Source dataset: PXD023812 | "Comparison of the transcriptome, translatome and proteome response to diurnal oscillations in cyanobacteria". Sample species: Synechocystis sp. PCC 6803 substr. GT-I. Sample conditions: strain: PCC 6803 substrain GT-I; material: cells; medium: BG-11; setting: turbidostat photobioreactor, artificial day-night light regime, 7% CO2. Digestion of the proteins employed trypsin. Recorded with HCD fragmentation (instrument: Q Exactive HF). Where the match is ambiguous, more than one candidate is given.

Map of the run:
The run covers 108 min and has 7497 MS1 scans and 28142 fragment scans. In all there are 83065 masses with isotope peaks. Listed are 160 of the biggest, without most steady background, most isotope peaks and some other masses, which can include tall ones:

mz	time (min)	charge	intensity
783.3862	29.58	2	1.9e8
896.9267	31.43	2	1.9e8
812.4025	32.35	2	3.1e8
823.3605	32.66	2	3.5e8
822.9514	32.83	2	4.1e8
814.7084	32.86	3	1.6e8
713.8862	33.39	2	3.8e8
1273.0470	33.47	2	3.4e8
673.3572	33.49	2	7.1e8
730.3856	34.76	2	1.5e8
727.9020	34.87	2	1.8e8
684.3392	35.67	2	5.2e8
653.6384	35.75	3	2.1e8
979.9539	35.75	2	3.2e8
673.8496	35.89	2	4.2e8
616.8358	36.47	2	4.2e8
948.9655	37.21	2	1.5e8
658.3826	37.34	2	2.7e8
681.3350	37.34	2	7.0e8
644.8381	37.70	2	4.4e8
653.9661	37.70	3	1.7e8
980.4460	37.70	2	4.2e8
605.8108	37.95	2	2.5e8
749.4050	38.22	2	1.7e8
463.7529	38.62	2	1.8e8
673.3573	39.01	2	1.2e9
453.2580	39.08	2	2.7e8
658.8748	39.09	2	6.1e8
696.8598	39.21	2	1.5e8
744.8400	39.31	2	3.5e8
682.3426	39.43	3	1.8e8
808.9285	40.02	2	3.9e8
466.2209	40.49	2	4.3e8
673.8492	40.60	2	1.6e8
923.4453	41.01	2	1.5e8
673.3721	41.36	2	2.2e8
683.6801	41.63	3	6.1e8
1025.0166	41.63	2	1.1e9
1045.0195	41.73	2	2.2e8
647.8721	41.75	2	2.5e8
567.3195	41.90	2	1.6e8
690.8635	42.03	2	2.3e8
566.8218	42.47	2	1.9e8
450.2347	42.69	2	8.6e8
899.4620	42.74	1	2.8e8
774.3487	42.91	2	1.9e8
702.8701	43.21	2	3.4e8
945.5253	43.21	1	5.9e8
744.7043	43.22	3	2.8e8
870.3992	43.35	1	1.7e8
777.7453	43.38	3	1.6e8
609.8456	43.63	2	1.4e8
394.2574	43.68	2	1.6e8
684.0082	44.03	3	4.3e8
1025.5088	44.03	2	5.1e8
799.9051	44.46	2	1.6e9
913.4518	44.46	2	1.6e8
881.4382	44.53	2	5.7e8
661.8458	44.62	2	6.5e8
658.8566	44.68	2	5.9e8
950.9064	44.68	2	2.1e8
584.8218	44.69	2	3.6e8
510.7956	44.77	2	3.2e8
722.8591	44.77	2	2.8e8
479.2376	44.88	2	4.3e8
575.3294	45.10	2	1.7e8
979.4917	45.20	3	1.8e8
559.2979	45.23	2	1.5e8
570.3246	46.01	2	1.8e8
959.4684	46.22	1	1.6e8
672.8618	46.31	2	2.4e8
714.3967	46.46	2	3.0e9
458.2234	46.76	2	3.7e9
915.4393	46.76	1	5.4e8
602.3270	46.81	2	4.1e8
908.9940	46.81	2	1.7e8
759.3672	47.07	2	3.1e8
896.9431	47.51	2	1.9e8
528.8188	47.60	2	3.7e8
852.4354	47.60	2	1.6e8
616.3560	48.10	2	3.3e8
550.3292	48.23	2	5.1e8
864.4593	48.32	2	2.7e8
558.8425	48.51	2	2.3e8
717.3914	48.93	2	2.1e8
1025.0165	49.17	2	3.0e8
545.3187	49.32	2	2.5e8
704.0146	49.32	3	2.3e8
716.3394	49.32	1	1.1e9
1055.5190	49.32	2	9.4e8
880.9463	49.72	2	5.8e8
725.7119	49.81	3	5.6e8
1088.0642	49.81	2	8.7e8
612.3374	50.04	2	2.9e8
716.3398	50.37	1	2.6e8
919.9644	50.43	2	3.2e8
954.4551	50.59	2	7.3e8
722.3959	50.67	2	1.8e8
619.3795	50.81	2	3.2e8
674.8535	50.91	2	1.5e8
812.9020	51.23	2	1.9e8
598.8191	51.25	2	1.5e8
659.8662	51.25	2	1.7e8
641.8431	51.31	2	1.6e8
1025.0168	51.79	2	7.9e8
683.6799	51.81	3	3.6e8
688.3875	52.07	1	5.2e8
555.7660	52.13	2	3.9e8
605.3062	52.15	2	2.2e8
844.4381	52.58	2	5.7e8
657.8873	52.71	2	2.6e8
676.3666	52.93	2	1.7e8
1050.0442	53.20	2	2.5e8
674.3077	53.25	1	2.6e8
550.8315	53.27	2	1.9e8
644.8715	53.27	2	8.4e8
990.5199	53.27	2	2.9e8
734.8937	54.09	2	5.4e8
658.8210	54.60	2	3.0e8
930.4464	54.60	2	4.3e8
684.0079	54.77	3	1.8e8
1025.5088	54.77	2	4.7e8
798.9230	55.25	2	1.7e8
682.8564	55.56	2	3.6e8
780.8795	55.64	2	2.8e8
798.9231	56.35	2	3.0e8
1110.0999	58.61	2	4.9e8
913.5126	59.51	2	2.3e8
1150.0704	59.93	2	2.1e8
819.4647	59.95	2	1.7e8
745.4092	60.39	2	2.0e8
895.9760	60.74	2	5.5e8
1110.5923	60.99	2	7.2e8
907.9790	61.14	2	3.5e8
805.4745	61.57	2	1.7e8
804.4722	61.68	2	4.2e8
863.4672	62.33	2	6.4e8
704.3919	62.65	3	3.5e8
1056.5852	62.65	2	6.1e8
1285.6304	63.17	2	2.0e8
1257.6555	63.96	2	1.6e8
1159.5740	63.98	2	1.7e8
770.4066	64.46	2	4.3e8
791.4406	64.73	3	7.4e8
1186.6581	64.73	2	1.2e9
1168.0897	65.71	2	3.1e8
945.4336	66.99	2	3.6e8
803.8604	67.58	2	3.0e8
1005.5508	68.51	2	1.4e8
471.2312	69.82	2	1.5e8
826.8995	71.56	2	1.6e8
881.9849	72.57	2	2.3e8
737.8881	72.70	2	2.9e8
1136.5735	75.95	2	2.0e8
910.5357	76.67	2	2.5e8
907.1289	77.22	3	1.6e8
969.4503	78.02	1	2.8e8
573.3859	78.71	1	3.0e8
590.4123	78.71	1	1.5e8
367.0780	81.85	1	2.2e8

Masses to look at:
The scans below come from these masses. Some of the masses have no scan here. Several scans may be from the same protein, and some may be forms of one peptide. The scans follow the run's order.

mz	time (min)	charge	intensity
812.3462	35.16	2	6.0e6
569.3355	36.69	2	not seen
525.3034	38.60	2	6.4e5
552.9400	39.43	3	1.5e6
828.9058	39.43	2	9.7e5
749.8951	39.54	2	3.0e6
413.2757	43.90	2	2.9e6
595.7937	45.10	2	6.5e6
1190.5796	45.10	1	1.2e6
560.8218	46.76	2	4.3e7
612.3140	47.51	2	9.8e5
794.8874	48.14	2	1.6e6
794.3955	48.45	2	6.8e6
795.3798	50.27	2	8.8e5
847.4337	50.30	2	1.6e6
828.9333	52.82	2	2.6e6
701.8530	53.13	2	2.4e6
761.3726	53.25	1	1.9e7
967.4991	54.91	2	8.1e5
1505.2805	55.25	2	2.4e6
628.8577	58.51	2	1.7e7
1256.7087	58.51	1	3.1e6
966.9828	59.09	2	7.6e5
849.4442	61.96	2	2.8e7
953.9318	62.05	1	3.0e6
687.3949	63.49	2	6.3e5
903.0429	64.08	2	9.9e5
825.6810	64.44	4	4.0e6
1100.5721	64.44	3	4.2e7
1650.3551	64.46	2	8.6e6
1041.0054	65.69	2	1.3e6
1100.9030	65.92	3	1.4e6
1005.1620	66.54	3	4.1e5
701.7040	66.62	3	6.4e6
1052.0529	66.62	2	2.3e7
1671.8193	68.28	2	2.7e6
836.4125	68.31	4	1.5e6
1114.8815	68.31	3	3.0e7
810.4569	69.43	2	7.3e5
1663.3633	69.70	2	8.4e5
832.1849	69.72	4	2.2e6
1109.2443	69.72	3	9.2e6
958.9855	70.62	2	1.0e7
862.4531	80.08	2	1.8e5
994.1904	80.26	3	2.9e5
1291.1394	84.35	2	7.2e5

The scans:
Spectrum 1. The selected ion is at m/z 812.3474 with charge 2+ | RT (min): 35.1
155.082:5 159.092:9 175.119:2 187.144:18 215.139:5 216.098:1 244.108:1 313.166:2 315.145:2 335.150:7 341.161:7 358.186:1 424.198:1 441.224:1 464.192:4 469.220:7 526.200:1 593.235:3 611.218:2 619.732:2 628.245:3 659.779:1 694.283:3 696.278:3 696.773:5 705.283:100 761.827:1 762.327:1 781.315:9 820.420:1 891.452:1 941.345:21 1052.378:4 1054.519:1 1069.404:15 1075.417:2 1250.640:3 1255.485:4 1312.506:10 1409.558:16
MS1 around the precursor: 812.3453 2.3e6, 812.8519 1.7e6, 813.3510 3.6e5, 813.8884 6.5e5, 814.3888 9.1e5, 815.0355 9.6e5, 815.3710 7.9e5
Shortlist:
- TLPGWQC[+57.0215]STEEC[+57.0215]R, probability 0.99
Assignments: 155.082 is int(PG), 159.092 is imm. W, 175.119 is y1, 187.144 is a2, 215.139 is b2, 244.108 is int(GW), 315.145 is int(WQ), 335.150 is y2, 341.161 is int(PGW), 464.192 is y3, 469.220 is int(PGWQ), 526.200 is y8-H2O 2+, 593.235 is y4, 619.732 is y9-NH3 2+, 628.245 is y9 2+, 694.283 is y5, 696.278 is y11-H2O 2+, 696.773 is y11-NH3 2+, 705.283 is y11 2+, 761.827 is y12 2+, 762.327 is y12 2+ M+1, 781.315 is y6, 941.345 is y7, 1052.378 is y8-NH3, 1069.404 is y8, 1255.485 is y9, 1312.506 is y10, 1409.558 is y11

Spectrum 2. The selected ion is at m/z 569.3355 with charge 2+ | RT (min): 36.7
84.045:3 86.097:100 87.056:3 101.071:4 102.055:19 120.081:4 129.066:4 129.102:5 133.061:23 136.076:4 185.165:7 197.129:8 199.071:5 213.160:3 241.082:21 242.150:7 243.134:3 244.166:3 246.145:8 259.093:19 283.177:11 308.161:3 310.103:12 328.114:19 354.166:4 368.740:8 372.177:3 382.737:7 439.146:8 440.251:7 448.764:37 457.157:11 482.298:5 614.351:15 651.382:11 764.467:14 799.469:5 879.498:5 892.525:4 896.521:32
Shortlist:
- GALPGKPGTLLN, probability 0.99
Assignments: 86.097 is imm. L/I, 87.056 is imm. N, 101.071 is a2, 129.066 is b2, 133.061 is y1, 242.150 is b3, 246.145 is y2, 283.177 is int(PGK), 440.251 is y9-NH3 2+, 448.764 is y9 2+, 482.298 is int(PGTLL), 614.351 is y6, 799.469 is y8, 879.498 is y9-NH3, 892.525 is b10, 896.521 is y9

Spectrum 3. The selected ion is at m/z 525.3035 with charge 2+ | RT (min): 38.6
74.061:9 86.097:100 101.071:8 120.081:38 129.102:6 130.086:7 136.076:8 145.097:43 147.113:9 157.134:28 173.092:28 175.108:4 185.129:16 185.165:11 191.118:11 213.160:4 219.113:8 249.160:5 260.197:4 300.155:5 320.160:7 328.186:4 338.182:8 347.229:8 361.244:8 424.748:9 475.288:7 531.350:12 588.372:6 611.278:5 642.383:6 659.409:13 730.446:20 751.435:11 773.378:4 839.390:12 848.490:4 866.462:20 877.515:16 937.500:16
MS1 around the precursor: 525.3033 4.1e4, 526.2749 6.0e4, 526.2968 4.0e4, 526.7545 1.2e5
Shortlist:
- TAFAQGITLK, probability 0.99
Assignments: 74.061 is a1, 86.097 is imm. L/I, 101.071 is imm. Q, 120.081 is imm. F, 129.102 is y1-H2O, 130.086 is y1-NH3, 145.097 is a2, 147.113 is y1, 173.092 is b2, 191.118 is int(AF-CO), 219.113 is int(AF), 260.197 is y2, 320.160 is b3, 361.244 is y3, 531.350 is y5, 642.383 is y6-NH3, 659.409 is y6, 730.446 is y7, 773.378 is b8-NH3, 877.515 is y8

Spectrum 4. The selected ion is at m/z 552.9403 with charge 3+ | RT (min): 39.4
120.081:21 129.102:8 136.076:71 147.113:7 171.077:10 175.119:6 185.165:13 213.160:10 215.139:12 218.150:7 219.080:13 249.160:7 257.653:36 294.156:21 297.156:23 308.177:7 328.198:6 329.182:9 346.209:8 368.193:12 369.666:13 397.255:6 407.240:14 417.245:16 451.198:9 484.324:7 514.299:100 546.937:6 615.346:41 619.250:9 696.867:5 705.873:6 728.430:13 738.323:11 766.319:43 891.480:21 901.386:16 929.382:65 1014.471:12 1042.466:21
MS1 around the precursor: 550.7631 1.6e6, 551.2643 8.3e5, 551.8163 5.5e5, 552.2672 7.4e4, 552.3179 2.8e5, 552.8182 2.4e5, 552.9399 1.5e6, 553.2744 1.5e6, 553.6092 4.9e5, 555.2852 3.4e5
Shortlist:
- DMDRTFYLTPAQAK, probability 0.99
Assignments: 120.081 is imm. F, 129.102 is y1-H2O, 136.076 is imm. Y, 147.113 is y1, 215.139 is int(LT), 218.150 is y2, 219.080 is a2, 257.653 is y5 2+, 297.156 is int(PAQ), 308.177 is y6 2+, 328.198 is y3-H2O, 329.182 is y3-NH3, 346.209 is y3, 368.193 is int(PAQA), 417.245 is y4, 514.299 is y5, 546.937 is prec-H2O 3+, 615.346 is y6, 619.250 is b5, 696.867 is y12-H2O 2+, 705.873 is y12 2+, 728.430 is y7, 738.323 is a6, 766.319 is b6, 901.386 is a7, 929.382 is b7, 1014.471 is a8, 1042.466 is b8

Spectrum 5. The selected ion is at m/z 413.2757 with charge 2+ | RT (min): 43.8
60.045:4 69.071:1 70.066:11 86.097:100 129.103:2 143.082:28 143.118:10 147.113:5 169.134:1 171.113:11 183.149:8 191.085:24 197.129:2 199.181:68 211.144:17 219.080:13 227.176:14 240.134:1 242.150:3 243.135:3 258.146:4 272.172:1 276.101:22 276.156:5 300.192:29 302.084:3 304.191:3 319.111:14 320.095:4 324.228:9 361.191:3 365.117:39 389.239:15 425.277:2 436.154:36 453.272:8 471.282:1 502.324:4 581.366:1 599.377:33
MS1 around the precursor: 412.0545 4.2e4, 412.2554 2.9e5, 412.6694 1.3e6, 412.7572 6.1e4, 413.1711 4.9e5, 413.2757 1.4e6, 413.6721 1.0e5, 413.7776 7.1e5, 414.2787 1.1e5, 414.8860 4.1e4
Shortlist:
- IIPLLEK, probability 0.99
Assignments: 70.066 is imm. P, 86.097 is imm. L/I, 129.103 is y1-H2O, 147.113 is y1, 183.149 is int(IP-CO), 199.181 is a2, 211.144 is int(IP), 227.176 is b2, 243.135 is int(LE), 258.146 is y2-H2O, 276.156 is y2, 300.192 is y5 2+, 324.228 is b3, 389.239 is y3, 453.272 is int(PLLE), 502.324 is y4, 581.366 is y5-H2O, 599.377 is y5

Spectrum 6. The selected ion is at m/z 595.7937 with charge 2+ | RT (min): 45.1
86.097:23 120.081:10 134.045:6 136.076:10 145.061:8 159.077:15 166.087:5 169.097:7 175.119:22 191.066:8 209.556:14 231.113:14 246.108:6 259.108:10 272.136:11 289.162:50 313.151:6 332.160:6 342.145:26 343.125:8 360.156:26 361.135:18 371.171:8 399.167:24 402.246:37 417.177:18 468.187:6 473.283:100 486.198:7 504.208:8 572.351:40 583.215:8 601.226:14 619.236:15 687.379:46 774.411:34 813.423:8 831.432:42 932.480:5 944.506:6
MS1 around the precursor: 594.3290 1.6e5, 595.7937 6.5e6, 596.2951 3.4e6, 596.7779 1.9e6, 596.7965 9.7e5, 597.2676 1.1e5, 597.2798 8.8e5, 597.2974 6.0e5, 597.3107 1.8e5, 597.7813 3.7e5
Shortlist:
- [-17.0265]-QFTGSDVAINR, probability 0.99
Assignments: 86.097 is imm. L/I, 120.081 is imm. F, 145.061 is int(GS), 159.077 is int(TG), 175.119 is y1, 231.113 is a2, 246.108 is int(TGS), 259.108 is b2, 272.136 is y2-NH3, 289.162 is y2, 332.160 is a3, 342.145 is b3-H2O, 343.125 is b3-NH3, 360.156 is b3, 361.135 is int(TGSD), 399.167 is b4-H2O, 402.246 is y3, 417.177 is b4, 473.283 is y4, 486.198 is b5-H2O, 504.208 is b5, 572.351 is y5, 601.226 is b6-H2O, 619.236 is b6, 687.379 is y6, 774.411 is y7, 813.423 is y8-H2O, 831.432 is y8, 932.480 is y9

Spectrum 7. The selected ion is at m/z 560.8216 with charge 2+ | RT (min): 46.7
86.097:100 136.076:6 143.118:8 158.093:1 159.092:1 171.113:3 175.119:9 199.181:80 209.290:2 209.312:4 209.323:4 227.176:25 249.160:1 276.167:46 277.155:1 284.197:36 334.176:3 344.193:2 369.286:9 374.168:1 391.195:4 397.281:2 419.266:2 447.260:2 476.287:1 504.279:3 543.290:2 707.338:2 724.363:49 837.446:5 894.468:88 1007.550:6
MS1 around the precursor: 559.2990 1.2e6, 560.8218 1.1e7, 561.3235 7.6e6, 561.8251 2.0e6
Shortlist:
- IIGIYGIDTR, probability 0.99
Assignments: 86.097 is imm. L/I, 136.076 is imm. Y, 143.118 is int(IG-CO), 158.093 is y1-NH3, 171.113 is int(IG), 175.119 is y1, 199.181 is a2, 227.176 is b2, 249.160 is int(IY-CO), 276.167 is y2, 277.155 is int(IY), 284.197 is b3, 334.176 is int(GIY), 369.286 is a4, 374.168 is y3-NH3, 391.195 is y3, 397.281 is b4, 447.260 is int(IGIY), 504.279 is y4, 543.290 is y5-H2O, 707.338 is y6-NH3, 724.363 is y6, 837.446 is y7, 894.468 is y8, 1007.550 is y9

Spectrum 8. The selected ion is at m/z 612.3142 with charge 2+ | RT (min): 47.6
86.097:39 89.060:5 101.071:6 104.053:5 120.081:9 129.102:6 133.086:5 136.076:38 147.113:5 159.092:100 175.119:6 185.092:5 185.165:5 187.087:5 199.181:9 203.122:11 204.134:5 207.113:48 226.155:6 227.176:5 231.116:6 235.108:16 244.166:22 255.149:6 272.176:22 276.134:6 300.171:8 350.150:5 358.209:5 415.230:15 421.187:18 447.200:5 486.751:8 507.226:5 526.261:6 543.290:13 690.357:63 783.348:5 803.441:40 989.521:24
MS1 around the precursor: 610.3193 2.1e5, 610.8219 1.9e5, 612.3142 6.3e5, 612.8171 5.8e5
Shortlist:
- AYWLFQGNPK, probability 0.99
Assignments: 86.097 is imm. L/I, 101.071 is imm. Q, 120.081 is imm. F, 129.102 is y1-H2O, 136.076 is imm. Y, 147.113 is y1, 159.092 is imm. W, 207.113 is a2, 226.155 is y2-H2O, 235.108 is b2, 244.166 is y2, 272.176 is int(WL-CO), 276.134 is int(FQ), 300.171 is int(WL), 350.150 is int(YW), 358.209 is y3, 415.230 is y4, 421.187 is b3, 447.200 is int(FQGN), 486.751 is y8-NH3 2+, 526.261 is y5-NH3, 543.290 is y5, 690.357 is y6, 803.441 is y7, 989.521 is y8

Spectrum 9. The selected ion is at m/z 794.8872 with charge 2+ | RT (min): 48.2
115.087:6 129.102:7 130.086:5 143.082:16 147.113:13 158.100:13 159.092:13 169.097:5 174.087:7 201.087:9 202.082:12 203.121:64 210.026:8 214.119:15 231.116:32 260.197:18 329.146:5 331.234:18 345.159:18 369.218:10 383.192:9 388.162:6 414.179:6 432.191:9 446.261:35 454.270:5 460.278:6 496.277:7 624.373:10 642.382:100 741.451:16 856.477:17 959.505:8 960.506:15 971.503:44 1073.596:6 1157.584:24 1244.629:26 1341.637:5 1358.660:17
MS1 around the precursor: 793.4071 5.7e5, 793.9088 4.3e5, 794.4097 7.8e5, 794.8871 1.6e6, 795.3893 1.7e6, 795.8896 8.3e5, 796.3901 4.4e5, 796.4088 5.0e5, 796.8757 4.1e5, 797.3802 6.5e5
Shortlist:
- MVNSWDDVPVN[+0.9840]ALK, probability 0.99
Assignments: 129.102 is y1-H2O, 130.086 is y1-NH3, 147.113 is y1, 159.092 is imm. W, 174.087 is int(NS-CO), 202.082 is int(NS), 203.121 is a2, 214.119 is int(VN), 231.116 is b2, 260.197 is y2, 331.234 is y3, 345.159 is b3, 383.192 is int(PVN[+0.9840]A), 388.162 is int(NSW), 414.179 is b4-H2O, 432.191 is b4, 446.261 is y4, 496.277 is int(PVN[+0.9840]AL), 642.382 is y6, 741.451 is y7, 856.477 is y8, 971.503 is y9, 1157.584 is y10, 1341.637 is y12-NH3, 1358.660 is y12

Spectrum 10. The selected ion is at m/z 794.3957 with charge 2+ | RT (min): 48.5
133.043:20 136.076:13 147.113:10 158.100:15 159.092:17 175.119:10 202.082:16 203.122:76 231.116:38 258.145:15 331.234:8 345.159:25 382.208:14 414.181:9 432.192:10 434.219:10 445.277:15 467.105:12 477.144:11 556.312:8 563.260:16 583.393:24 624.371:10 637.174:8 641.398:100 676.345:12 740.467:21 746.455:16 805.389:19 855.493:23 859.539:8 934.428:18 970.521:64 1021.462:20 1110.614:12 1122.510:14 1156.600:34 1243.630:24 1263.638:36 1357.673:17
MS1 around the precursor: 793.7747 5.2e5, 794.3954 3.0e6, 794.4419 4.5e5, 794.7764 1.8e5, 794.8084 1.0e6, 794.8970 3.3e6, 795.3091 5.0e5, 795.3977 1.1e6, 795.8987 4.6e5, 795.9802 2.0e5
Compared with scan 9, the neutral mass is about 0.98 Da lighter. Shared peaks include scan 9's b2, b3, b4, y1 and y3. Shifted by that mass: scan 9's y4 to 445.277, y6 to 641.398, y7 to 740.467, y8 to 855.493, y9 to 970.521.
Shortlist:
- MVNSWDDVPVNALK, probability 0.99
Assignments: 147.113 is y1, 159.092 is imm. W, 202.082 is int(NS), 203.122 is a2, 231.116 is b2, 331.234 is y3, 345.159 is b3, 382.208 is int(PVNA), 414.181 is b4-H2O, 432.192 is b4, 445.277 is y4, 624.371 is y6-NH3, 641.398 is y6, 740.467 is y7, 855.493 is y8, 970.521 is y9, 1156.600 is y10, 1243.630 is y11, 1357.673 is y12

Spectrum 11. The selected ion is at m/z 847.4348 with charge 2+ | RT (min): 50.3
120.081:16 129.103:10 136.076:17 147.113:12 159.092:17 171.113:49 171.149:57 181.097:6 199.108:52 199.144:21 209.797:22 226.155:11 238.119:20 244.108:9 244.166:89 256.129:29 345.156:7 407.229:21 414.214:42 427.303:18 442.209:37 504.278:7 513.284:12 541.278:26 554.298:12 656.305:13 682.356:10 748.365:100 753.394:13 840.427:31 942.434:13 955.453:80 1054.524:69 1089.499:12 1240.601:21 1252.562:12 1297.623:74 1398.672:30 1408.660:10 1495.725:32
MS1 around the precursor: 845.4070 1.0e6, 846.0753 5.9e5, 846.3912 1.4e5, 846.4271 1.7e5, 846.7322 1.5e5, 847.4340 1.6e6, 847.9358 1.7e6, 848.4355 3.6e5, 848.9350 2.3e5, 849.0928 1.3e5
Shortlist:
- VVPTGWVN[+0.9840]SAQFYPK, probability 0.99
Assignments: 120.081 is imm. F, 129.103 is y1-H2O, 136.076 is imm. Y, 147.113 is y1, 159.092 is imm. W, 171.113 is int(PT-CO), 171.149 is a2, 181.097 is int(PT-H2O), 199.108 is int(PT), 199.144 is b2, 226.155 is y2-H2O, 238.119 is int(PTG-H2O), 244.108 is int(GW), 244.166 is y2, 256.129 is int(PTG), 345.156 is int(TGW), 407.229 is y3, 442.209 is int(PTGW), 541.278 is int(PTGWV), 554.298 is y4, 656.305 is int(PTGWVN[+0.9840]), 682.356 is y5, 748.365 is y13 2+, 753.394 is y6, 840.427 is y7, 955.453 is y8, 1054.524 is y9, 1240.601 is y10, 1297.623 is y11, 1398.672 is y12, 1495.725 is y13

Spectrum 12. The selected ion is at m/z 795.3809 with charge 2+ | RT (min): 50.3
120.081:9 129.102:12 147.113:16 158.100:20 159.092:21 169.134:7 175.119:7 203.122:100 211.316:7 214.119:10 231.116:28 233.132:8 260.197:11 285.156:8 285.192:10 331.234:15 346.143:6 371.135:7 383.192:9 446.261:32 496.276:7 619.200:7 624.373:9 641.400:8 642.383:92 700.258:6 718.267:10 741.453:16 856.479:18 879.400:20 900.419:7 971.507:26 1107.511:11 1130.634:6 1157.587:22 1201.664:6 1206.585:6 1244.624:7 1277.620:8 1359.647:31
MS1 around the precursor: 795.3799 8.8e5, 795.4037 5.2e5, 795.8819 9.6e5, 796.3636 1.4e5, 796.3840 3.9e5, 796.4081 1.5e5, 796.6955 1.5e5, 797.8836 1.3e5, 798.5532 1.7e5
Against scan 9, this peptide measures about 0.99 Da heavier. Recurring here: that scan's y2, y3, y4, y6, y7, y8, y9 and y10. Moved by the same mass: scan 9's b3 to 346.143, y12 to 1359.647.
Shortlist:
- MVN[+0.9840]SWDDVPVN[+0.9840]ALK, probability 0.99
Assignments: 129.102 is y1-H2O, 147.113 is y1, 159.092 is imm. W, 203.122 is a2, 231.116 is b2, 260.197 is y2, 331.234 is y3, 346.143 is b3, 383.192 is int(PVN[+0.9840]A), 446.261 is y4, 496.276 is int(PVN[+0.9840]AL), 642.383 is y6, 741.453 is y7, 856.479 is y8, 971.507 is y9, 1157.587 is y10, 1244.624 is y11, 1359.647 is y12

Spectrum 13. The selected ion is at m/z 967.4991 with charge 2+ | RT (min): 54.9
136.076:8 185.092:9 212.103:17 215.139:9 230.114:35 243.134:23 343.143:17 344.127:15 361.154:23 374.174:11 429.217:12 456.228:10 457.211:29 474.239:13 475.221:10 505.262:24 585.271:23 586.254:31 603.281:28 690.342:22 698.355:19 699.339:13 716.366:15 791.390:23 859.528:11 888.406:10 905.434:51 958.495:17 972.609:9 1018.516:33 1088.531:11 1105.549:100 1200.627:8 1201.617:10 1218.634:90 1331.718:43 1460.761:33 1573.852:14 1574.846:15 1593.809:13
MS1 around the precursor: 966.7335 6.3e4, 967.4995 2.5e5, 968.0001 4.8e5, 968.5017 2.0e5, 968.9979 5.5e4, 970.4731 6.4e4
Shortlist:
- QTMLEILSLNTGQTQEK, probability 0.99
Assignments: 212.103 is b2-H2O, 215.139 is int(LE-CO), 230.114 is b2, 243.134 is int(LE), 343.143 is b3-H2O, 344.127 is b3-NH3, 361.154 is b3, 374.174 is int(MLE), 456.228 is b4-H2O, 457.211 is b4-NH3, 474.239 is b4, 475.221 is int(TMLE), 505.262 is y4, 585.271 is b5-H2O, 586.254 is b5-NH3, 603.281 is b5, 690.342 is y6, 698.355 is b6-H2O, 699.339 is b6-NH3, 716.366 is b6, 791.390 is y7, 888.406 is y8-NH3, 905.434 is y8, 958.495 is prec-H2O 2+, 1018.516 is y9, 1088.531 is y10-NH3, 1105.549 is y10, 1200.627 is y11-H2O, 1201.617 is y11-NH3, 1218.634 is y11, 1331.718 is y12, 1460.761 is y13, 1573.852 is y14, 1574.846 is y14 M+1

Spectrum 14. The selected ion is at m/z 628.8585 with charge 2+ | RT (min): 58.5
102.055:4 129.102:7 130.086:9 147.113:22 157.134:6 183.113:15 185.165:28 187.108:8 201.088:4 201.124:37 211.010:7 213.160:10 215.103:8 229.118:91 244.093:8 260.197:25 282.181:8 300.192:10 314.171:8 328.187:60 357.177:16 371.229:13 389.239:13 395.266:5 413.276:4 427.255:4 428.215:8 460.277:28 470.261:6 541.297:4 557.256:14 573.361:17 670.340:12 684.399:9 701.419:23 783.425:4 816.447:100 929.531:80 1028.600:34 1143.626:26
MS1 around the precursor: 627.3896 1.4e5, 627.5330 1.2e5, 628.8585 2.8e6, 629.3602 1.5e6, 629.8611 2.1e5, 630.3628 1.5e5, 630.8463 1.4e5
Shortlist:
- LDVLDQLAEIK, probability 0.99
Assignments: 102.055 is imm. E, 129.102 is y1-H2O, 130.086 is y1-NH3, 147.113 is y1, 185.165 is int(VL-CO), 187.108 is int(DV-CO), 201.088 is int(AE), 201.124 is a2, 213.160 is int(VL), 215.103 is int(DV), 229.118 is b2, 244.093 is int(DQ), 260.197 is y2, 300.192 is a3, 314.171 is int(LAE), 328.187 is b3, 357.177 is int(LDQ), 371.229 is y3-H2O, 389.239 is y3, 427.255 is int(LAEI), 428.215 is int(DQLA), 460.277 is y4, 470.261 is int(LDQL), 573.361 is y5, 684.399 is y6-NH3, 701.419 is y6, 816.447 is y7, 929.531 is y8, 1028.600 is y9, 1143.626 is y10

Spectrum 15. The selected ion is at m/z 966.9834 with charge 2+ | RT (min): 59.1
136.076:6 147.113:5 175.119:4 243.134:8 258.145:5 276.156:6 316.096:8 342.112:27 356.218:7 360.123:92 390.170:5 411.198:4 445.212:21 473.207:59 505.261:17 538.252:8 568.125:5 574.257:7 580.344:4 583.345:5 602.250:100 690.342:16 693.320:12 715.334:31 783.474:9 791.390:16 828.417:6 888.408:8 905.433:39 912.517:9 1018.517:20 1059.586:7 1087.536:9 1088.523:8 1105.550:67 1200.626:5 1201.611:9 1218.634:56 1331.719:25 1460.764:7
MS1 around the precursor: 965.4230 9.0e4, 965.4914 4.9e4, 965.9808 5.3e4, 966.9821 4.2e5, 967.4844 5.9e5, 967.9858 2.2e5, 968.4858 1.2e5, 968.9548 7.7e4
Compared with scan 13, the neutral mass is about 1.03 Da lighter. The peaks in common include scan 13's y6, y7, y8, y9, y10, y11, y12 and y13. Moved by the same mass: scan 13's b3 to 360.123, b4 to 473.207, b5 to 602.250, b6 to 715.334.
Shortlist:
- [-17.0265]-QTM[+15.9949]LEILSLNTGQTQEK, probability 0.99
Assignments: 147.113 is y1, 243.134 is int(LE), 258.145 is y2-H2O, 276.156 is y2, 342.112 is b3-H2O, 356.218 is int(LEI), 360.123 is b3, 390.170 is int(M[+15.9949]LE), 445.212 is a4, 473.207 is b4, 505.261 is y4, 538.252 is b5-CH4SO, 574.257 is a5, 602.250 is b5, 690.342 is y6, 715.334 is b6, 791.390 is y7, 828.417 is b7, 888.408 is y8-NH3, 905.433 is y8, 1018.517 is y9, 1087.536 is y10-H2O, 1088.523 is y10-NH3, 1105.550 is y10, 1200.626 is y11-H2O, 1201.611 is y11-NH3, 1218.634 is y11, 1331.719 is y12, 1460.764 is y13

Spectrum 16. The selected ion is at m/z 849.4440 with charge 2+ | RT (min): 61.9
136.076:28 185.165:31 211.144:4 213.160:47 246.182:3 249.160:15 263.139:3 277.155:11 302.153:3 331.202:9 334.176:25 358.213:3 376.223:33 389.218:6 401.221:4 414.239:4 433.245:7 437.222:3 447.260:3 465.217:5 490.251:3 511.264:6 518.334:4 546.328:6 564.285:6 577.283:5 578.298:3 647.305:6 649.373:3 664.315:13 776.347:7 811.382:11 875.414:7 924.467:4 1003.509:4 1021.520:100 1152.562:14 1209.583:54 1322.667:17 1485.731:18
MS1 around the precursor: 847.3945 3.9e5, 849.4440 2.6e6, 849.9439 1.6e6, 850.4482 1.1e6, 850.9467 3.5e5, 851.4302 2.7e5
Shortlist:
- IVYLGMPLFSSDEVK, probability 0.99
Assignments: 136.076 is imm. Y, 185.165 is a2, 211.144 is int(PL), 213.160 is b2, 246.182 is y2, 249.160 is int(YL-CO), 263.139 is int(VY), 277.155 is int(YL), 302.153 is int(LGM), 334.176 is int(YLG), 358.213 is b3-H2O, 376.223 is b3, 433.245 is int(VYLG), 465.217 is int(YLGM), 490.251 is y4, 511.264 is y9 2+, 518.334 is a5, 546.328 is b5, 577.283 is y5, 647.305 is int(PLFSSD), 664.315 is y6, 811.382 is y7, 924.467 is y8, 1003.509 is y9-H2O, 1021.520 is y9, 1152.562 is y10, 1209.583 is y11, 1322.667 is y12, 1485.731 is y13

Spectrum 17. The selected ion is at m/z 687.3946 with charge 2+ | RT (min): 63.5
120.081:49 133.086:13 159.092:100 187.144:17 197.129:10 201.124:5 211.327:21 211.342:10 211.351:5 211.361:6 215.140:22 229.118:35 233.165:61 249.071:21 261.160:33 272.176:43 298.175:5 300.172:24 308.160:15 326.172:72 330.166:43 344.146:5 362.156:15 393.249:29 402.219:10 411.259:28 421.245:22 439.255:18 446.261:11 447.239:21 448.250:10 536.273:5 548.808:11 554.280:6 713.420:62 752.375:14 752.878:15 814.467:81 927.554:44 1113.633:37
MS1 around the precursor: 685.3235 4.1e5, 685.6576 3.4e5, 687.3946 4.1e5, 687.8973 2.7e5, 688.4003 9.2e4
Shortlist:
- FLWITPAVLADK, probability 0.90
Assignments: 120.081 is imm. F, 159.092 is imm. W, 187.144 is int(IT-CO), 197.129 is int(IT-H2O), 215.140 is int(IT), 233.165 is a2, 261.160 is b2, 300.172 is y6-NH3 2+, 446.261 is y4, 447.239 is b3, 548.808 is y10-NH3 2+, 713.420 is y7, 814.467 is y8, 927.554 is y9, 1113.633 is y10

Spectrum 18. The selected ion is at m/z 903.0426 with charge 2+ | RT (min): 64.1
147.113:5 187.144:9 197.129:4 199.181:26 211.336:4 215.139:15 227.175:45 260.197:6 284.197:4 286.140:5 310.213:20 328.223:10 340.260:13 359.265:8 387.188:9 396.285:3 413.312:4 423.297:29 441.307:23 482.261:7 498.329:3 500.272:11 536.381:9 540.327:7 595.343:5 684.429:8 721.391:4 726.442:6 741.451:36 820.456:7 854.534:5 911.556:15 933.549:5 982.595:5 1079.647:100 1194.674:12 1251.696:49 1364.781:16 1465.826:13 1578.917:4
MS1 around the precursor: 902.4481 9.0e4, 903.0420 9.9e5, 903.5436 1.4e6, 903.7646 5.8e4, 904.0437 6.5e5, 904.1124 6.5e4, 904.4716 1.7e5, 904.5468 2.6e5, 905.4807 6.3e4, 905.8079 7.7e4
Shortlist:
- LILTLGDPAGIGPEVVLK, probability 0.99
Assignments: 147.113 is y1, 187.144 is int(LT-CO), 197.129 is int(LT-H2O), 199.181 is a2, 215.139 is int(LT), 227.175 is b2, 260.197 is y2, 286.140 is int(LGD), 310.213 is int(ILT-H2O), 328.223 is int(ILT), 340.260 is b3, 359.265 is y3, 387.188 is int(TLGD), 413.312 is a4, 423.297 is b4-H2O, 441.307 is b4, 536.381 is b5-H2O, 540.327 is y11 2+, 684.429 is y6, 726.442 is b7, 741.451 is y7, 854.534 is y8, 911.556 is y9, 933.549 is b10-H2O, 982.595 is y10, 1079.647 is y11, 1194.674 is y12, 1251.696 is y13, 1364.781 is y14, 1465.826 is y15, 1578.917 is y16

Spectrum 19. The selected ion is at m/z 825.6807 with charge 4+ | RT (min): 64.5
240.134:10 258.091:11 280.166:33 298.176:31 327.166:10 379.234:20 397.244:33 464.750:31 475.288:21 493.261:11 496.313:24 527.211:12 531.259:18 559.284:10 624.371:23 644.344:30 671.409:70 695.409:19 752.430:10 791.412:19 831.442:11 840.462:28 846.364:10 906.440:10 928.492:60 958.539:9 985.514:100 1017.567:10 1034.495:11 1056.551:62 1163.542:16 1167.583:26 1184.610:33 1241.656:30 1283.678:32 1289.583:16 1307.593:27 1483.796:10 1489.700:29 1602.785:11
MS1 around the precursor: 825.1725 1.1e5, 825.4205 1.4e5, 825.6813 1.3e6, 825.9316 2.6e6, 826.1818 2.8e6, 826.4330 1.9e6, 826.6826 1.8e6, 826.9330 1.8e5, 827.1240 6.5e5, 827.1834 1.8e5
Shortlist:
- LGMTQIFDQESGISIPVTVVQAGPC[+57.0215]PVTQVK, probability 0.99
Assignments: 258.091 is int(PC[+57.0215]), 280.166 is int(SIP-H2O), 298.176 is int(SIP), 397.244 is int(SIPV), 464.750 is y8 2+, 475.288 is y4, 493.261 is y9 2+, 496.313 is int(PVTVV), 531.259 is b5, 624.371 is int(PVTVVQ), 644.344 is b6, 671.409 is y6, 791.412 is b7, 831.442 is y7, 840.462 is y16 2+, 906.440 is b8, 928.492 is y8, 985.514 is y9, 1034.495 is b9, 1056.551 is y10, 1163.542 is b10, 1167.583 is y11-NH3, 1184.610 is y11, 1283.678 is y12, 1289.583 is b12-H2O, 1307.593 is b12, 1483.796 is y14, 1489.700 is b14-H2O, 1602.785 is b15-H2O

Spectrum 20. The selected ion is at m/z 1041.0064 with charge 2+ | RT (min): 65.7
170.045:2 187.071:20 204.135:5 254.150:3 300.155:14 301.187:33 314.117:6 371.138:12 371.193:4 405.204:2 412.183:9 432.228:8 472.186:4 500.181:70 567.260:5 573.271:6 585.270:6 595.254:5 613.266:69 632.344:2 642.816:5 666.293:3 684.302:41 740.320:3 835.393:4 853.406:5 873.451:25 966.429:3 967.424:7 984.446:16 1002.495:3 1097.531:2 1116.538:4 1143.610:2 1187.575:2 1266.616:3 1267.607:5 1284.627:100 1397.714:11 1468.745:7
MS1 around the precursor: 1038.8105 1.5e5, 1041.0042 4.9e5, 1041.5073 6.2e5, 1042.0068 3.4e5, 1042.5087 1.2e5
Shortlist:
- C[+39.9949]GLGELALPANEPGSSIMPGK, probability 0.70
Assignments: 187.071 is int(GE), 204.135 is y2, 300.155 is int(LGE), 301.187 is y3, 314.117 is b3, 371.138 is b4, 371.193 is int(GELA), 412.183 is int(PANE), 432.228 is y4, 472.186 is a5, 500.181 is b5, 573.271 is int(PGSSIM), 585.270 is a6, 595.254 is b6-H2O, 613.266 is b6, 632.344 is y6, 642.816 is y13 2+, 666.293 is b7-H2O, 684.302 is b7, 873.451 is y9, 1002.495 is y10, 1116.538 is y11, 1187.575 is y12, 1266.616 is y13-H2O, 1267.607 is y13-NH3, 1284.627 is y13, 1397.714 is y14, 1468.745 is y15

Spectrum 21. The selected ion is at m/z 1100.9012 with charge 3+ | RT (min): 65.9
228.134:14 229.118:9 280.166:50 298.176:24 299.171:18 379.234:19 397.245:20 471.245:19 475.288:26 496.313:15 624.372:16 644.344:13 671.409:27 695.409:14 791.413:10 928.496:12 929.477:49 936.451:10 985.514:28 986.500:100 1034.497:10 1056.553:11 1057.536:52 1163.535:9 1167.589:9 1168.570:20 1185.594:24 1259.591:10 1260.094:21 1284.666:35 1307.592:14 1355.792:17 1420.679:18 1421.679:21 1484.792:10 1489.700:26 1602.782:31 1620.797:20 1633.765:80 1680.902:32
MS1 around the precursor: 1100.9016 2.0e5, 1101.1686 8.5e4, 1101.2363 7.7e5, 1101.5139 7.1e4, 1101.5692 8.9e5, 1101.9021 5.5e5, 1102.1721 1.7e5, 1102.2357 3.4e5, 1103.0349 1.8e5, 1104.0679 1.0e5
Shortlist: unknown

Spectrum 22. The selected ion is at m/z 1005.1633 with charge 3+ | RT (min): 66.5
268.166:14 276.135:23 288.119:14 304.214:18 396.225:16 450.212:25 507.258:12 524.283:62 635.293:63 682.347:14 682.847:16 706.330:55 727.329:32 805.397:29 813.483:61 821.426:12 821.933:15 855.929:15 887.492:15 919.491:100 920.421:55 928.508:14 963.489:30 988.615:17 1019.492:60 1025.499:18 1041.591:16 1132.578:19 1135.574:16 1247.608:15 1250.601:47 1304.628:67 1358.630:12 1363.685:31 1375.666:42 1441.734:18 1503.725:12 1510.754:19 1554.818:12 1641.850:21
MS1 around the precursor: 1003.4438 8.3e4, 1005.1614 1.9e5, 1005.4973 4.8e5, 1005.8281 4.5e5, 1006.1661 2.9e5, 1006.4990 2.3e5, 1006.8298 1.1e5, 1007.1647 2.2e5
Shortlist:
- APNLQPGDAVTADIFQAGDLVDVAGQSMGR, probability 0.99
Assignments: 276.135 is int(FQ), 288.119 is int(TAD), 396.225 is b4, 450.212 is y4, 507.258 is b5-NH3, 524.283 is b5, 635.293 is y6, 706.330 is y7, 805.397 is y8, 920.421 is y9, 963.489 is b10, 1019.492 is y10, 1132.578 is y11, 1135.574 is b12, 1247.608 is y12, 1250.601 is b13, 1304.628 is y13, 1358.630 is y14-NH3, 1363.685 is b14, 1375.666 is y14, 1503.725 is y15, 1510.754 is b15

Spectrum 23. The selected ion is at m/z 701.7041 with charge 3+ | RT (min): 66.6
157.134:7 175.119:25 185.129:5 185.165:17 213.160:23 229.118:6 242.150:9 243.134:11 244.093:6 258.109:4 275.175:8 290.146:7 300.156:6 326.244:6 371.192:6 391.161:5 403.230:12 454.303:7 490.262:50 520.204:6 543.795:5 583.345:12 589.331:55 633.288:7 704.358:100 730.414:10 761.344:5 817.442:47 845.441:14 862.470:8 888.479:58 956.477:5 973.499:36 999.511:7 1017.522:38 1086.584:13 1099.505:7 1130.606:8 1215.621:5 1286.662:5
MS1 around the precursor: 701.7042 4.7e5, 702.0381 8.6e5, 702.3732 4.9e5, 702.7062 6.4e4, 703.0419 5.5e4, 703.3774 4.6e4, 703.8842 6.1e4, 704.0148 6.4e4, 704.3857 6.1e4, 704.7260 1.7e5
Shortlist:
- VLLQEFDQLEALDVSLDR, probability 0.99
Assignments: 157.134 is int(AL-CO), 175.119 is y1, 185.129 is int(AL), 185.165 is a2, 213.160 is b2, 229.118 is int(LD), 242.150 is int(LQ), 243.134 is int(LE), 244.093 is int(DQ), 258.109 is int(QE), 290.146 is y2, 300.156 is int(ALD), 326.244 is b3, 371.192 is int(LQE), 391.161 is int(FDQ), 403.230 is y3, 454.303 is b4, 490.262 is y4, 520.204 is int(QEFD), 583.345 is b5, 589.331 is y5, 704.358 is y6, 730.414 is b6, 817.442 is y7, 845.441 is b7, 888.479 is y8, 956.477 is b8-NH3, 973.499 is b8, 999.511 is y9-H2O, 1017.522 is y9, 1086.584 is b9, 1130.606 is y10, 1215.621 is b10, 1286.662 is b11

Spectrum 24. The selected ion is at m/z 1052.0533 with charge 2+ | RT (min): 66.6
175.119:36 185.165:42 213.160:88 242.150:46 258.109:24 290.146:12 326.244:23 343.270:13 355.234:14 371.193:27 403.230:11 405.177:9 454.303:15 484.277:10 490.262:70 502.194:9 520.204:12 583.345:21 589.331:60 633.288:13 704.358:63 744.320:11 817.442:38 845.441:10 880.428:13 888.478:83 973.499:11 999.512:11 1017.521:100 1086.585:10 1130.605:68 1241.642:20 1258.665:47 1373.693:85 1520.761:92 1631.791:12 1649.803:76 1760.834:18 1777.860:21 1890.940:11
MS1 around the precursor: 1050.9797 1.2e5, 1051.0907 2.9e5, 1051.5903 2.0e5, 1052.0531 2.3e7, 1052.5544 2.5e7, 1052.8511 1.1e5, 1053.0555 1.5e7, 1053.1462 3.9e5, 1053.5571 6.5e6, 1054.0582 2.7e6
Same neutral mass as scan 23, at another charge and at about the same time. The peaks in common include that scan's y3, y4, y5, y6, y7, y8, y9 and y10.
Shortlist:
- VLLQEFDQLEALDVSLDR, probability 0.99
Assignments: 175.119 is y1, 185.165 is a2, 213.160 is b2, 242.150 is int(LQ), 258.109 is int(QE), 290.146 is y2, 326.244 is b3, 355.234 is int(LLQ), 371.193 is int(LQE), 403.230 is y3, 405.177 is int(QEF), 454.303 is b4, 484.277 is int(LLQE), 490.262 is y4, 520.204 is int(QEFD), 583.345 is b5, 589.331 is y5, 704.358 is y6, 817.442 is y7, 845.441 is b7, 880.428 is y15-H2O 2+, 888.478 is y8, 973.499 is b8, 999.512 is y9-H2O, 1017.521 is y9, 1086.585 is b9, 1130.605 is y10, 1241.642 is y11-NH3, 1258.665 is y11, 1373.693 is y12, 1520.761 is y13, 1631.791 is y14-H2O, 1649.803 is y14, 1760.834 is y15-NH3, 1777.860 is y15, 1890.940 is y16

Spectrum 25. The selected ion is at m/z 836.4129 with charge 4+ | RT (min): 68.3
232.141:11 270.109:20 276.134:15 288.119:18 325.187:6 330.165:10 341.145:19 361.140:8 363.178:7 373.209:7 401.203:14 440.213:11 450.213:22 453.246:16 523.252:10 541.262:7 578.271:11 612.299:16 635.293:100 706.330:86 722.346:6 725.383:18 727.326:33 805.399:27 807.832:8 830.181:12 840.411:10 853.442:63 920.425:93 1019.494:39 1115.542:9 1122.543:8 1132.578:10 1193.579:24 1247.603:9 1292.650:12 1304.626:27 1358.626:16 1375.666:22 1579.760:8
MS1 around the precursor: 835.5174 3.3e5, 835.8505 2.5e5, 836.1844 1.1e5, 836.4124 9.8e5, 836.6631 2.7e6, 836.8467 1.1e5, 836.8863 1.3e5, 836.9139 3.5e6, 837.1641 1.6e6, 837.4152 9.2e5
Compared with scan 22, this peptide measures about 329.15 Da heavier. Recurring here: scan 22's y7, y8, y9, y10, y11, y12, y13 and y14. Moved by the same mass: that scan's b4 to 725.383 (b7 here), b5 to 853.442 (b8 here), b10 to 1292.650 (b13 here), b13 to 1579.760 (b16 here).
Shortlist:
- LTDAPNLQPGDAVTADIFQAGDLVDVAGQSMGR, probability 0.99
Assignments: 232.141 is y2, 270.109 is int(PGD), 276.134 is int(FQ), 288.119 is int(TDA), 325.187 is int(PNL), 330.165 is b3, 341.145 is int(PGDA), 363.178 is y3, 373.209 is a4, 401.203 is b4, 440.213 is int(PGDAV), 450.213 is y4, 453.246 is int(PNLQ), 541.262 is int(PGDAVT), 578.271 is y5, 612.299 is b6, 635.293 is y6, 706.330 is y7, 725.383 is b7, 805.399 is y8, 853.442 is b8, 920.425 is y9, 1019.494 is y10, 1115.542 is y11-NH3, 1122.543 is b11, 1132.578 is y11, 1193.579 is b12, 1247.603 is y12, 1292.650 is b13, 1304.626 is y13, 1358.626 is y14-NH3, 1375.666 is y14, 1579.760 is b16

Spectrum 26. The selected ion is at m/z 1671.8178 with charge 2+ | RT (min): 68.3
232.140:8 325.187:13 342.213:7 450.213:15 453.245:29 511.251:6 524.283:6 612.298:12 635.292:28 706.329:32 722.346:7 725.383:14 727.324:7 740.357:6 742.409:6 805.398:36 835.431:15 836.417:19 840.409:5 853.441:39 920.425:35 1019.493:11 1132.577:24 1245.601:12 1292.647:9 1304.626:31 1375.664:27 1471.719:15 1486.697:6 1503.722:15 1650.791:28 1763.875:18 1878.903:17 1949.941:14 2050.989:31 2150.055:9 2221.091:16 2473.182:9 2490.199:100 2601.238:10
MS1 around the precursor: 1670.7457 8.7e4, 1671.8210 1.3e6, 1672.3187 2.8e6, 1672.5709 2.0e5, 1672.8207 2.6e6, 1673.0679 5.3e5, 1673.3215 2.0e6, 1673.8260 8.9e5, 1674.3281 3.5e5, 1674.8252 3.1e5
Same neutral mass as scan 25, in a different charge state and at about the same time. The peaks in common include that scan's y6, y7, y8, y9, y10, y11, y13 and y14.
Shortlist:
- LTDAPNLQPGDAVTADIFQAGDLVDVAGQSMGR, probability 0.99
Assignments: 232.140 is y2, 325.187 is int(PNL), 450.213 is y4, 453.245 is int(PNLQ), 612.298 is b6, 635.292 is y6, 706.329 is y7, 725.383 is b7, 805.398 is y8, 835.431 is b8-H2O, 836.417 is b8-NH3, 853.441 is b8, 920.425 is y9, 1019.493 is y10, 1132.577 is y11, 1245.601 is y25 2+, 1292.647 is b13, 1304.626 is y13, 1375.664 is y14, 1471.719 is y29 2+, 1486.697 is y15-NH3, 1503.722 is y15, 1650.791 is y16, 1763.875 is y17, 1878.903 is y18, 1949.941 is y19, 2050.989 is y20, 2150.055 is y21, 2221.091 is y22, 2473.182 is y25-NH3, 2490.199 is y25, 2601.238 is y26-NH3

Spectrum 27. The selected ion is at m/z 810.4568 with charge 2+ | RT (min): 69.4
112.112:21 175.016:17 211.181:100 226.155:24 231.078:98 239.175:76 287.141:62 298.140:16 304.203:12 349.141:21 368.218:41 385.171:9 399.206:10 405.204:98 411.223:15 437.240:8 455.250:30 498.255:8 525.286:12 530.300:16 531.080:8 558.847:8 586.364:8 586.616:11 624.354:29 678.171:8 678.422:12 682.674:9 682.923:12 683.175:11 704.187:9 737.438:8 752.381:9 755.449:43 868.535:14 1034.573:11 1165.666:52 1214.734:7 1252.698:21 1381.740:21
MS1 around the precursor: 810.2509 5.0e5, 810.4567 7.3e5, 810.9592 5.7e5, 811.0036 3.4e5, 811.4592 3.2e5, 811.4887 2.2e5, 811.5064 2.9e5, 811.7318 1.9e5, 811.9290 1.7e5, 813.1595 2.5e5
Shortlist:
- [+26.0157]-VLESPAELPKPMAVI, probability 0.40
Assignments: 211.181 is a2, 226.155 is int(PK), 239.175 is b2, 298.140 is int(PAE), 368.218 is b3, 385.171 is int(ESPA), 399.206 is int(PMAV), 411.223 is int(PAEL), 437.240 is b4-H2O, 455.250 is b4, 525.286 is int(PKPMA), 530.300 is y5, 624.354 is int(PKPMAV), 752.381 is b7, 755.449 is y7, 868.535 is y8, 1165.666 is y11, 1252.698 is y12, 1381.740 is y13

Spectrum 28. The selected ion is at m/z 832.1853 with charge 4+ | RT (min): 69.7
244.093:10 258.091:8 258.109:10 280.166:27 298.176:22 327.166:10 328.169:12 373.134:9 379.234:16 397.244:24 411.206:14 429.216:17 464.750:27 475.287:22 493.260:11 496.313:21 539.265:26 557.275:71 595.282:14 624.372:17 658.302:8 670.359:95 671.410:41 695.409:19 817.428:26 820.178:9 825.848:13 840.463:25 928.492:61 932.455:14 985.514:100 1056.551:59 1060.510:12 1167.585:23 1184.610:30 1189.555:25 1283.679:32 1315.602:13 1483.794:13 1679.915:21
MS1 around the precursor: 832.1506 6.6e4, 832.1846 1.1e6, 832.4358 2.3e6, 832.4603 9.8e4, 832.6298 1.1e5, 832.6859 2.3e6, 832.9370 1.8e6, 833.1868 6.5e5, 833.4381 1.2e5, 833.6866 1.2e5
Against scan 19, the neutral mass is about 26.02 Da heavier. Shared peaks include that scan's y8 2+, y9, y9 2+, y10, y11, y12, y14 and y16 2+. Shifted by that mass: scan 19's b5 to 557.275, b6 to 670.359, b7 to 817.428, b8 to 932.455, b9 to 1060.510.
Shortlist:
- [+26.0157]-LGMTQIFDQESGISIPVTVVQAGPC[+57.0215]PVTQVK, probability 0.90
Assignments: 244.093 is int(DQ), 258.091 is int(PC[+57.0215]), 258.109 is int(QE), 280.166 is int(SIP-H2O), 298.176 is int(SIP), 328.169 is b3, 373.134 is int(DQE), 397.244 is int(SIPV), 411.206 is b4-H2O, 429.216 is b4, 464.750 is y8 2+, 475.287 is y4, 493.260 is y9 2+, 496.313 is int(PVTVV), 539.265 is b5-H2O, 557.275 is b5, 624.372 is int(PVTVVQ), 670.359 is b6, 671.410 is y6, 817.428 is b7, 840.463 is y16 2+, 928.492 is y8, 932.455 is b8, 985.514 is y9, 1056.551 is y10, 1060.510 is b9, 1167.585 is y11-NH3, 1184.610 is y11, 1189.555 is b10, 1283.679 is y12, 1315.602 is b12-H2O, 1483.794 is y14, 1679.915 is y16

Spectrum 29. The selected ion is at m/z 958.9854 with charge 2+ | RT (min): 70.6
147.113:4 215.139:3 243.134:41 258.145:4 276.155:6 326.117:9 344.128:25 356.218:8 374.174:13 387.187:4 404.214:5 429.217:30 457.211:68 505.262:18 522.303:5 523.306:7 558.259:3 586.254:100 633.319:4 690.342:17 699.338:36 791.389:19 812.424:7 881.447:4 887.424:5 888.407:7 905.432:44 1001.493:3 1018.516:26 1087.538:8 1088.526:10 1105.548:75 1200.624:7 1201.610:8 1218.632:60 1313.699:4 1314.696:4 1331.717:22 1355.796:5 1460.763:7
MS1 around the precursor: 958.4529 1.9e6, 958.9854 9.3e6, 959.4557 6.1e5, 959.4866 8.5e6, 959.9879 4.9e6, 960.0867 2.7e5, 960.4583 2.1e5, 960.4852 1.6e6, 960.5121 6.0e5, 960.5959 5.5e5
Compared with scan 15, the neutral mass is about 16.00 Da lighter. Shared peaks include scan 15's y6, y7, y8, y9, y10, y11, y12 and y13. Shifted by that mass: that scan's b3 to 344.128, b4 to 457.211, b5 to 586.254, b6 to 699.338, b7 to 812.424.
Shortlist:
- [-17.0265]-QTMLEILSLNTGQTQEK, probability 0.99
Assignments: 147.113 is y1, 215.139 is int(LE-CO), 243.134 is int(LE), 258.145 is y2-H2O, 276.155 is y2, 326.117 is b3-H2O, 344.128 is b3, 356.218 is int(LEI), 374.174 is int(MLE), 387.187 is y3-NH3, 404.214 is y3, 429.217 is a4, 457.211 is b4, 505.262 is y4, 558.259 is a5, 586.254 is b5, 633.319 is y5, 690.342 is y6, 699.338 is b6, 791.389 is y7, 812.424 is b7, 881.447 is b8-H2O, 887.424 is y8-H2O, 888.407 is y8-NH3, 905.432 is y8, 1001.493 is y9-NH3, 1018.516 is y9, 1087.538 is y10-H2O, 1088.526 is y10-NH3, 1105.548 is y10, 1200.624 is y11-H2O, 1201.610 is y11-NH3, 1218.632 is y11, 1313.699 is y12-H2O, 1314.696 is y12-NH3, 1331.717 is y12, 1460.763 is y13

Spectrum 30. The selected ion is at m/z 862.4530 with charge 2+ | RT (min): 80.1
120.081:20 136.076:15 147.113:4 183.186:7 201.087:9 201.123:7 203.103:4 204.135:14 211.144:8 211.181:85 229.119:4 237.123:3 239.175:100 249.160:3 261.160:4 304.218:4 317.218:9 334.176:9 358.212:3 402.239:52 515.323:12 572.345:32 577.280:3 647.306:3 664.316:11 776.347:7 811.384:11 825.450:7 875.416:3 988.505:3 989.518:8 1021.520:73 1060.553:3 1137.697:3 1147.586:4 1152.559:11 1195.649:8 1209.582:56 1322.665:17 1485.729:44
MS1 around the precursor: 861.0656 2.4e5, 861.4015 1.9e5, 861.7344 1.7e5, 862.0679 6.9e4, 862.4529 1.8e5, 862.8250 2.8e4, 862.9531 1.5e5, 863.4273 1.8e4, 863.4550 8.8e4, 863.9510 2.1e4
Against scan 16, this peptide measures about 26.02 Da heavier. Shared peaks include that scan's y5, y6, y7, y9, y10, y11, y12 and y13. Moved by the same mass: scan 16's b2 to 239.175, b3 to 402.239, b5 to 572.345.
Shortlist:
- [+26.0157]-IVYLGMPLFSSDEVK, probability 0.85
Assignments: 120.081 is imm. F, 136.076 is imm. Y, 147.113 is y1, 201.123 is int(EV-CO), 211.144 is int(PL), 211.181 is a2, 229.119 is int(EV), 239.175 is b2, 261.160 is int(LF), 334.176 is int(YLG), 358.212 is int(PLF), 402.239 is b3, 515.323 is b4, 572.345 is b5, 577.280 is y5, 647.306 is int(PLFSSD), 664.316 is y6, 811.384 is y7, 1021.520 is y9, 1152.559 is y10, 1209.582 is y11, 1322.665 is y12, 1485.729 is y13

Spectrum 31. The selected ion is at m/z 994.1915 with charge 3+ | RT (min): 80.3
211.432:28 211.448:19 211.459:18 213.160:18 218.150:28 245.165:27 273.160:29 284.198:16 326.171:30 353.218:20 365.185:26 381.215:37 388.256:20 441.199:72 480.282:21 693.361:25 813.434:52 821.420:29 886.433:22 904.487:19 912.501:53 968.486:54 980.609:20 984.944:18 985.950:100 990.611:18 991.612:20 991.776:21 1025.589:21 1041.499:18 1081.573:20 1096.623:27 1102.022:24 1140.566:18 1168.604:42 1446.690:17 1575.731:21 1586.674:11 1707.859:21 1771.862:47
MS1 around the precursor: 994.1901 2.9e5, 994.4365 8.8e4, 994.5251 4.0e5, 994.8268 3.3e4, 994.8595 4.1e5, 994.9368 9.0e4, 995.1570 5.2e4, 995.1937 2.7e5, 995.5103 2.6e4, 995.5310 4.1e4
Shortlist:
- LVESLAEAVIALPVEDYSLFQNTLM[+15.9949]AK, probability 0.99
Assignments: 213.160 is b2, 218.150 is y2, 284.198 is int(AVI), 326.171 is int(PVE), 365.185 is y3, 441.199 is int(PVED), 693.361 is y6, 813.434 is b8, 821.420 is y7, 886.433 is y15 2+, 904.487 is y8-CH4SO, 912.501 is b9, 968.486 is y8, 1025.589 is b10, 1081.573 is y9, 1096.623 is b11, 1168.604 is y10, 1446.690 is y12, 1575.731 is y13, 1707.859 is y15-CH4SO, 1771.862 is y15

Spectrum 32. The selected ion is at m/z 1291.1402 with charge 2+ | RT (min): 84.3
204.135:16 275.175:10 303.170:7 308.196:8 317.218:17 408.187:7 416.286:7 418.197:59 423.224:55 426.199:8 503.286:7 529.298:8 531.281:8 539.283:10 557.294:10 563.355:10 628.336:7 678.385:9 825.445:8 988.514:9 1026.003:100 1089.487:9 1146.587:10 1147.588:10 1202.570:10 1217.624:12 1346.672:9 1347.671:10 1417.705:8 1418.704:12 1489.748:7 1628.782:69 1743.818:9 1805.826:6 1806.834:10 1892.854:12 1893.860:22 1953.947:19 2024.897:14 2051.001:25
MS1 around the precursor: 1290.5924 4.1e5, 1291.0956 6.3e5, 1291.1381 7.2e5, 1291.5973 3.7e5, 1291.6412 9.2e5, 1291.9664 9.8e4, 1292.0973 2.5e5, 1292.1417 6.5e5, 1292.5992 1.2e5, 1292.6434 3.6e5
Shortlist:
- [+26.0157]-LYDLPPLDPETVIAEYTTYADR, probability 0.40
Assignments: 275.175 is a2, 303.170 is b2, 308.196 is int(LPP), 418.197 is b3, 423.224 is int(DLPP), 503.286 is a4, 531.281 is b4, 628.336 is b5, 1026.003 is y18 2+, 1089.487 is y9, 1202.570 is y10, 1628.782 is y14, 1743.818 is y15, 1953.947 is y17, 2051.001 is y18

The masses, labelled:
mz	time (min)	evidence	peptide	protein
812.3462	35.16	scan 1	TLPGWQC[+57.0215]STEEC[+57.0215]R	purA
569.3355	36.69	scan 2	GALPGKPGTLLN	rplC
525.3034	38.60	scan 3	TAFAQGITLK	fumC
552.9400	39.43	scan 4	DMDRTFYLTPAQAK	clpR
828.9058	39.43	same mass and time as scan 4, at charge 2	DMDRTFYLTPAQAK	clpR
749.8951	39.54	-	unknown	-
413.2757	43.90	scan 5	IIPLLEK	glk
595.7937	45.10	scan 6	[-17.0265]-QFTGSDVAINR	slr1409
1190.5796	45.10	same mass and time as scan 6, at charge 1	[-17.0265]-QFTGSDVAINR	slr1409
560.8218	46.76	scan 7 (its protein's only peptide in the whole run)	IIGIYGIDTR	carA (rests on one peptide)
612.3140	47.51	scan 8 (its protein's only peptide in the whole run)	AYWLFQGNPK	Sll1897 protein (P74098) (rests on one peptide)
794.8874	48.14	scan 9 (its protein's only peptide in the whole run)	MVNSWDDVPVN[+0.9840]ALK	Ssl2717 protein (P74146) (rests on one peptide)
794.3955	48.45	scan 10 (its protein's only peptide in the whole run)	MVNSWDDVPVNALK	Ssl2717 protein (P74146) (rests on one peptide)
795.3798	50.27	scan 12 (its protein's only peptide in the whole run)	MVN[+0.9840]SWDDVPVN[+0.9840]ALK	Ssl2717 protein (P74146) (rests on one peptide)
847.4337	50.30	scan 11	VVPTGWVN[+0.9840]SAQFYPK	slr1409
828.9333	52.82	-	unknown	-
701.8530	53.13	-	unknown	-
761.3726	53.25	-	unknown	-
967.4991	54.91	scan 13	QTMLEILSLNTGQTQEK	clpR
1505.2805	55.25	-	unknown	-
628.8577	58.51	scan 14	LDVLDQLAEIK	purA
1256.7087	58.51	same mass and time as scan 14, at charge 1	LDVLDQLAEIK	purA
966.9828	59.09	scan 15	[-17.0265]-QTM[+15.9949]LEILSLNTGQTQEK	clpR
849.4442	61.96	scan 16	IVYLGMPLFSSDEVK	clpR
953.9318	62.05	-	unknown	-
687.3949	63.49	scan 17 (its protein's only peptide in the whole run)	FLWITPAVLADK	rnc2 (rests on one peptide)
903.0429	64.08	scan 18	LILTLGDPAGIGPEVVLK	pdxA
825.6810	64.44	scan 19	LGMTQIFDQESGISIPVTVVQAGPC[+57.0215]PVTQVK	rplC
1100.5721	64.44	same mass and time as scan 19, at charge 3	LGMTQIFDQESGISIPVTVVQAGPC[+57.0215]PVTQVK	rplC
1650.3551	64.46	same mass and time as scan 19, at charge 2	LGMTQIFDQESGISIPVTVVQAGPC[+57.0215]PVTQVK	rplC
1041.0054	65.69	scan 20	C[+39.9949]GLGELALPANEPGSSIMPGK (uncertain)	fumC, if the peptide is right
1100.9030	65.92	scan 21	unknown	-
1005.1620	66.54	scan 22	APNLQPGDAVTADIFQAGDLVDVAGQSMGR	rplC
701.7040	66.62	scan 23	VLLQEFDQLEALDVSLDR	purA
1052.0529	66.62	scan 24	VLLQEFDQLEALDVSLDR	purA
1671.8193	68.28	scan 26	LTDAPNLQPGDAVTADIFQAGDLVDVAGQSMGR	rplC
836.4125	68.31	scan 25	LTDAPNLQPGDAVTADIFQAGDLVDVAGQSMGR	rplC
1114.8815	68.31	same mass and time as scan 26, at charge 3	LTDAPNLQPGDAVTADIFQAGDLVDVAGQSMGR	rplC
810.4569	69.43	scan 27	[+26.0157]-VLESPAELPKPMAVI (only a guess)	clpR, if the peptide is right
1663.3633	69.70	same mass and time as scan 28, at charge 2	[+26.0157]-LGMTQIFDQESGISIPVTVVQAGPC[+57.0215]PVTQVK	rplC
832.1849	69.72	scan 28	[+26.0157]-LGMTQIFDQESGISIPVTVVQAGPC[+57.0215]PVTQVK	rplC
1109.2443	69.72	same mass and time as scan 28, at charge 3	[+26.0157]-LGMTQIFDQESGISIPVTVVQAGPC[+57.0215]PVTQVK	rplC
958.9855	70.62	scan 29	[-17.0265]-QTMLEILSLNTGQTQEK	clpR
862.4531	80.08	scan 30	[+26.0157]-IVYLGMPLFSSDEVK	clpR
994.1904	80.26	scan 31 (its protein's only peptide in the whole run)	LVESLAEAVIALPVEDYSLFQNTLM[+15.9949]AK	Slr1209 protein (P73360) (rests on one peptide)
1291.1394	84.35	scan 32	[+26.0157]-LYDLPPLDPETVIAEYTTYADR (only a guess)	purA, if the peptide is right

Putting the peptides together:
- Scans 1, 14, 23 and 24: 3 peptides of Adenylosuccinate synthetase (purA, P73290). These scans cover residues 79-96, 332-342 and 373-385 of its 444 residues. Scan 32 may belong here too.
- Scans 2, 19, 22, 25, 26 and 28: 4 peptides of Large ribosomal subunit protein uL3 (rplC, P73320). These scans cover residues 10-40, 86-118 and 192-203 of its 213 residues.
- Scans 4, 13, 15, 16, 29 and 30: 3 peptides of Putative ATP-dependent Clp protease proteolytic subunit-like (clpR, P74466). These scans cover residues 32-46, 170-186 and 190-203 of its 225 residues. Scan 27 may belong here too.
- Scans 6 and 11: 2 peptides of WD repeat-containing protein slr1409 (slr1409, P73594). These scans cover residues 44-54 and 251-265 of its 326 residues.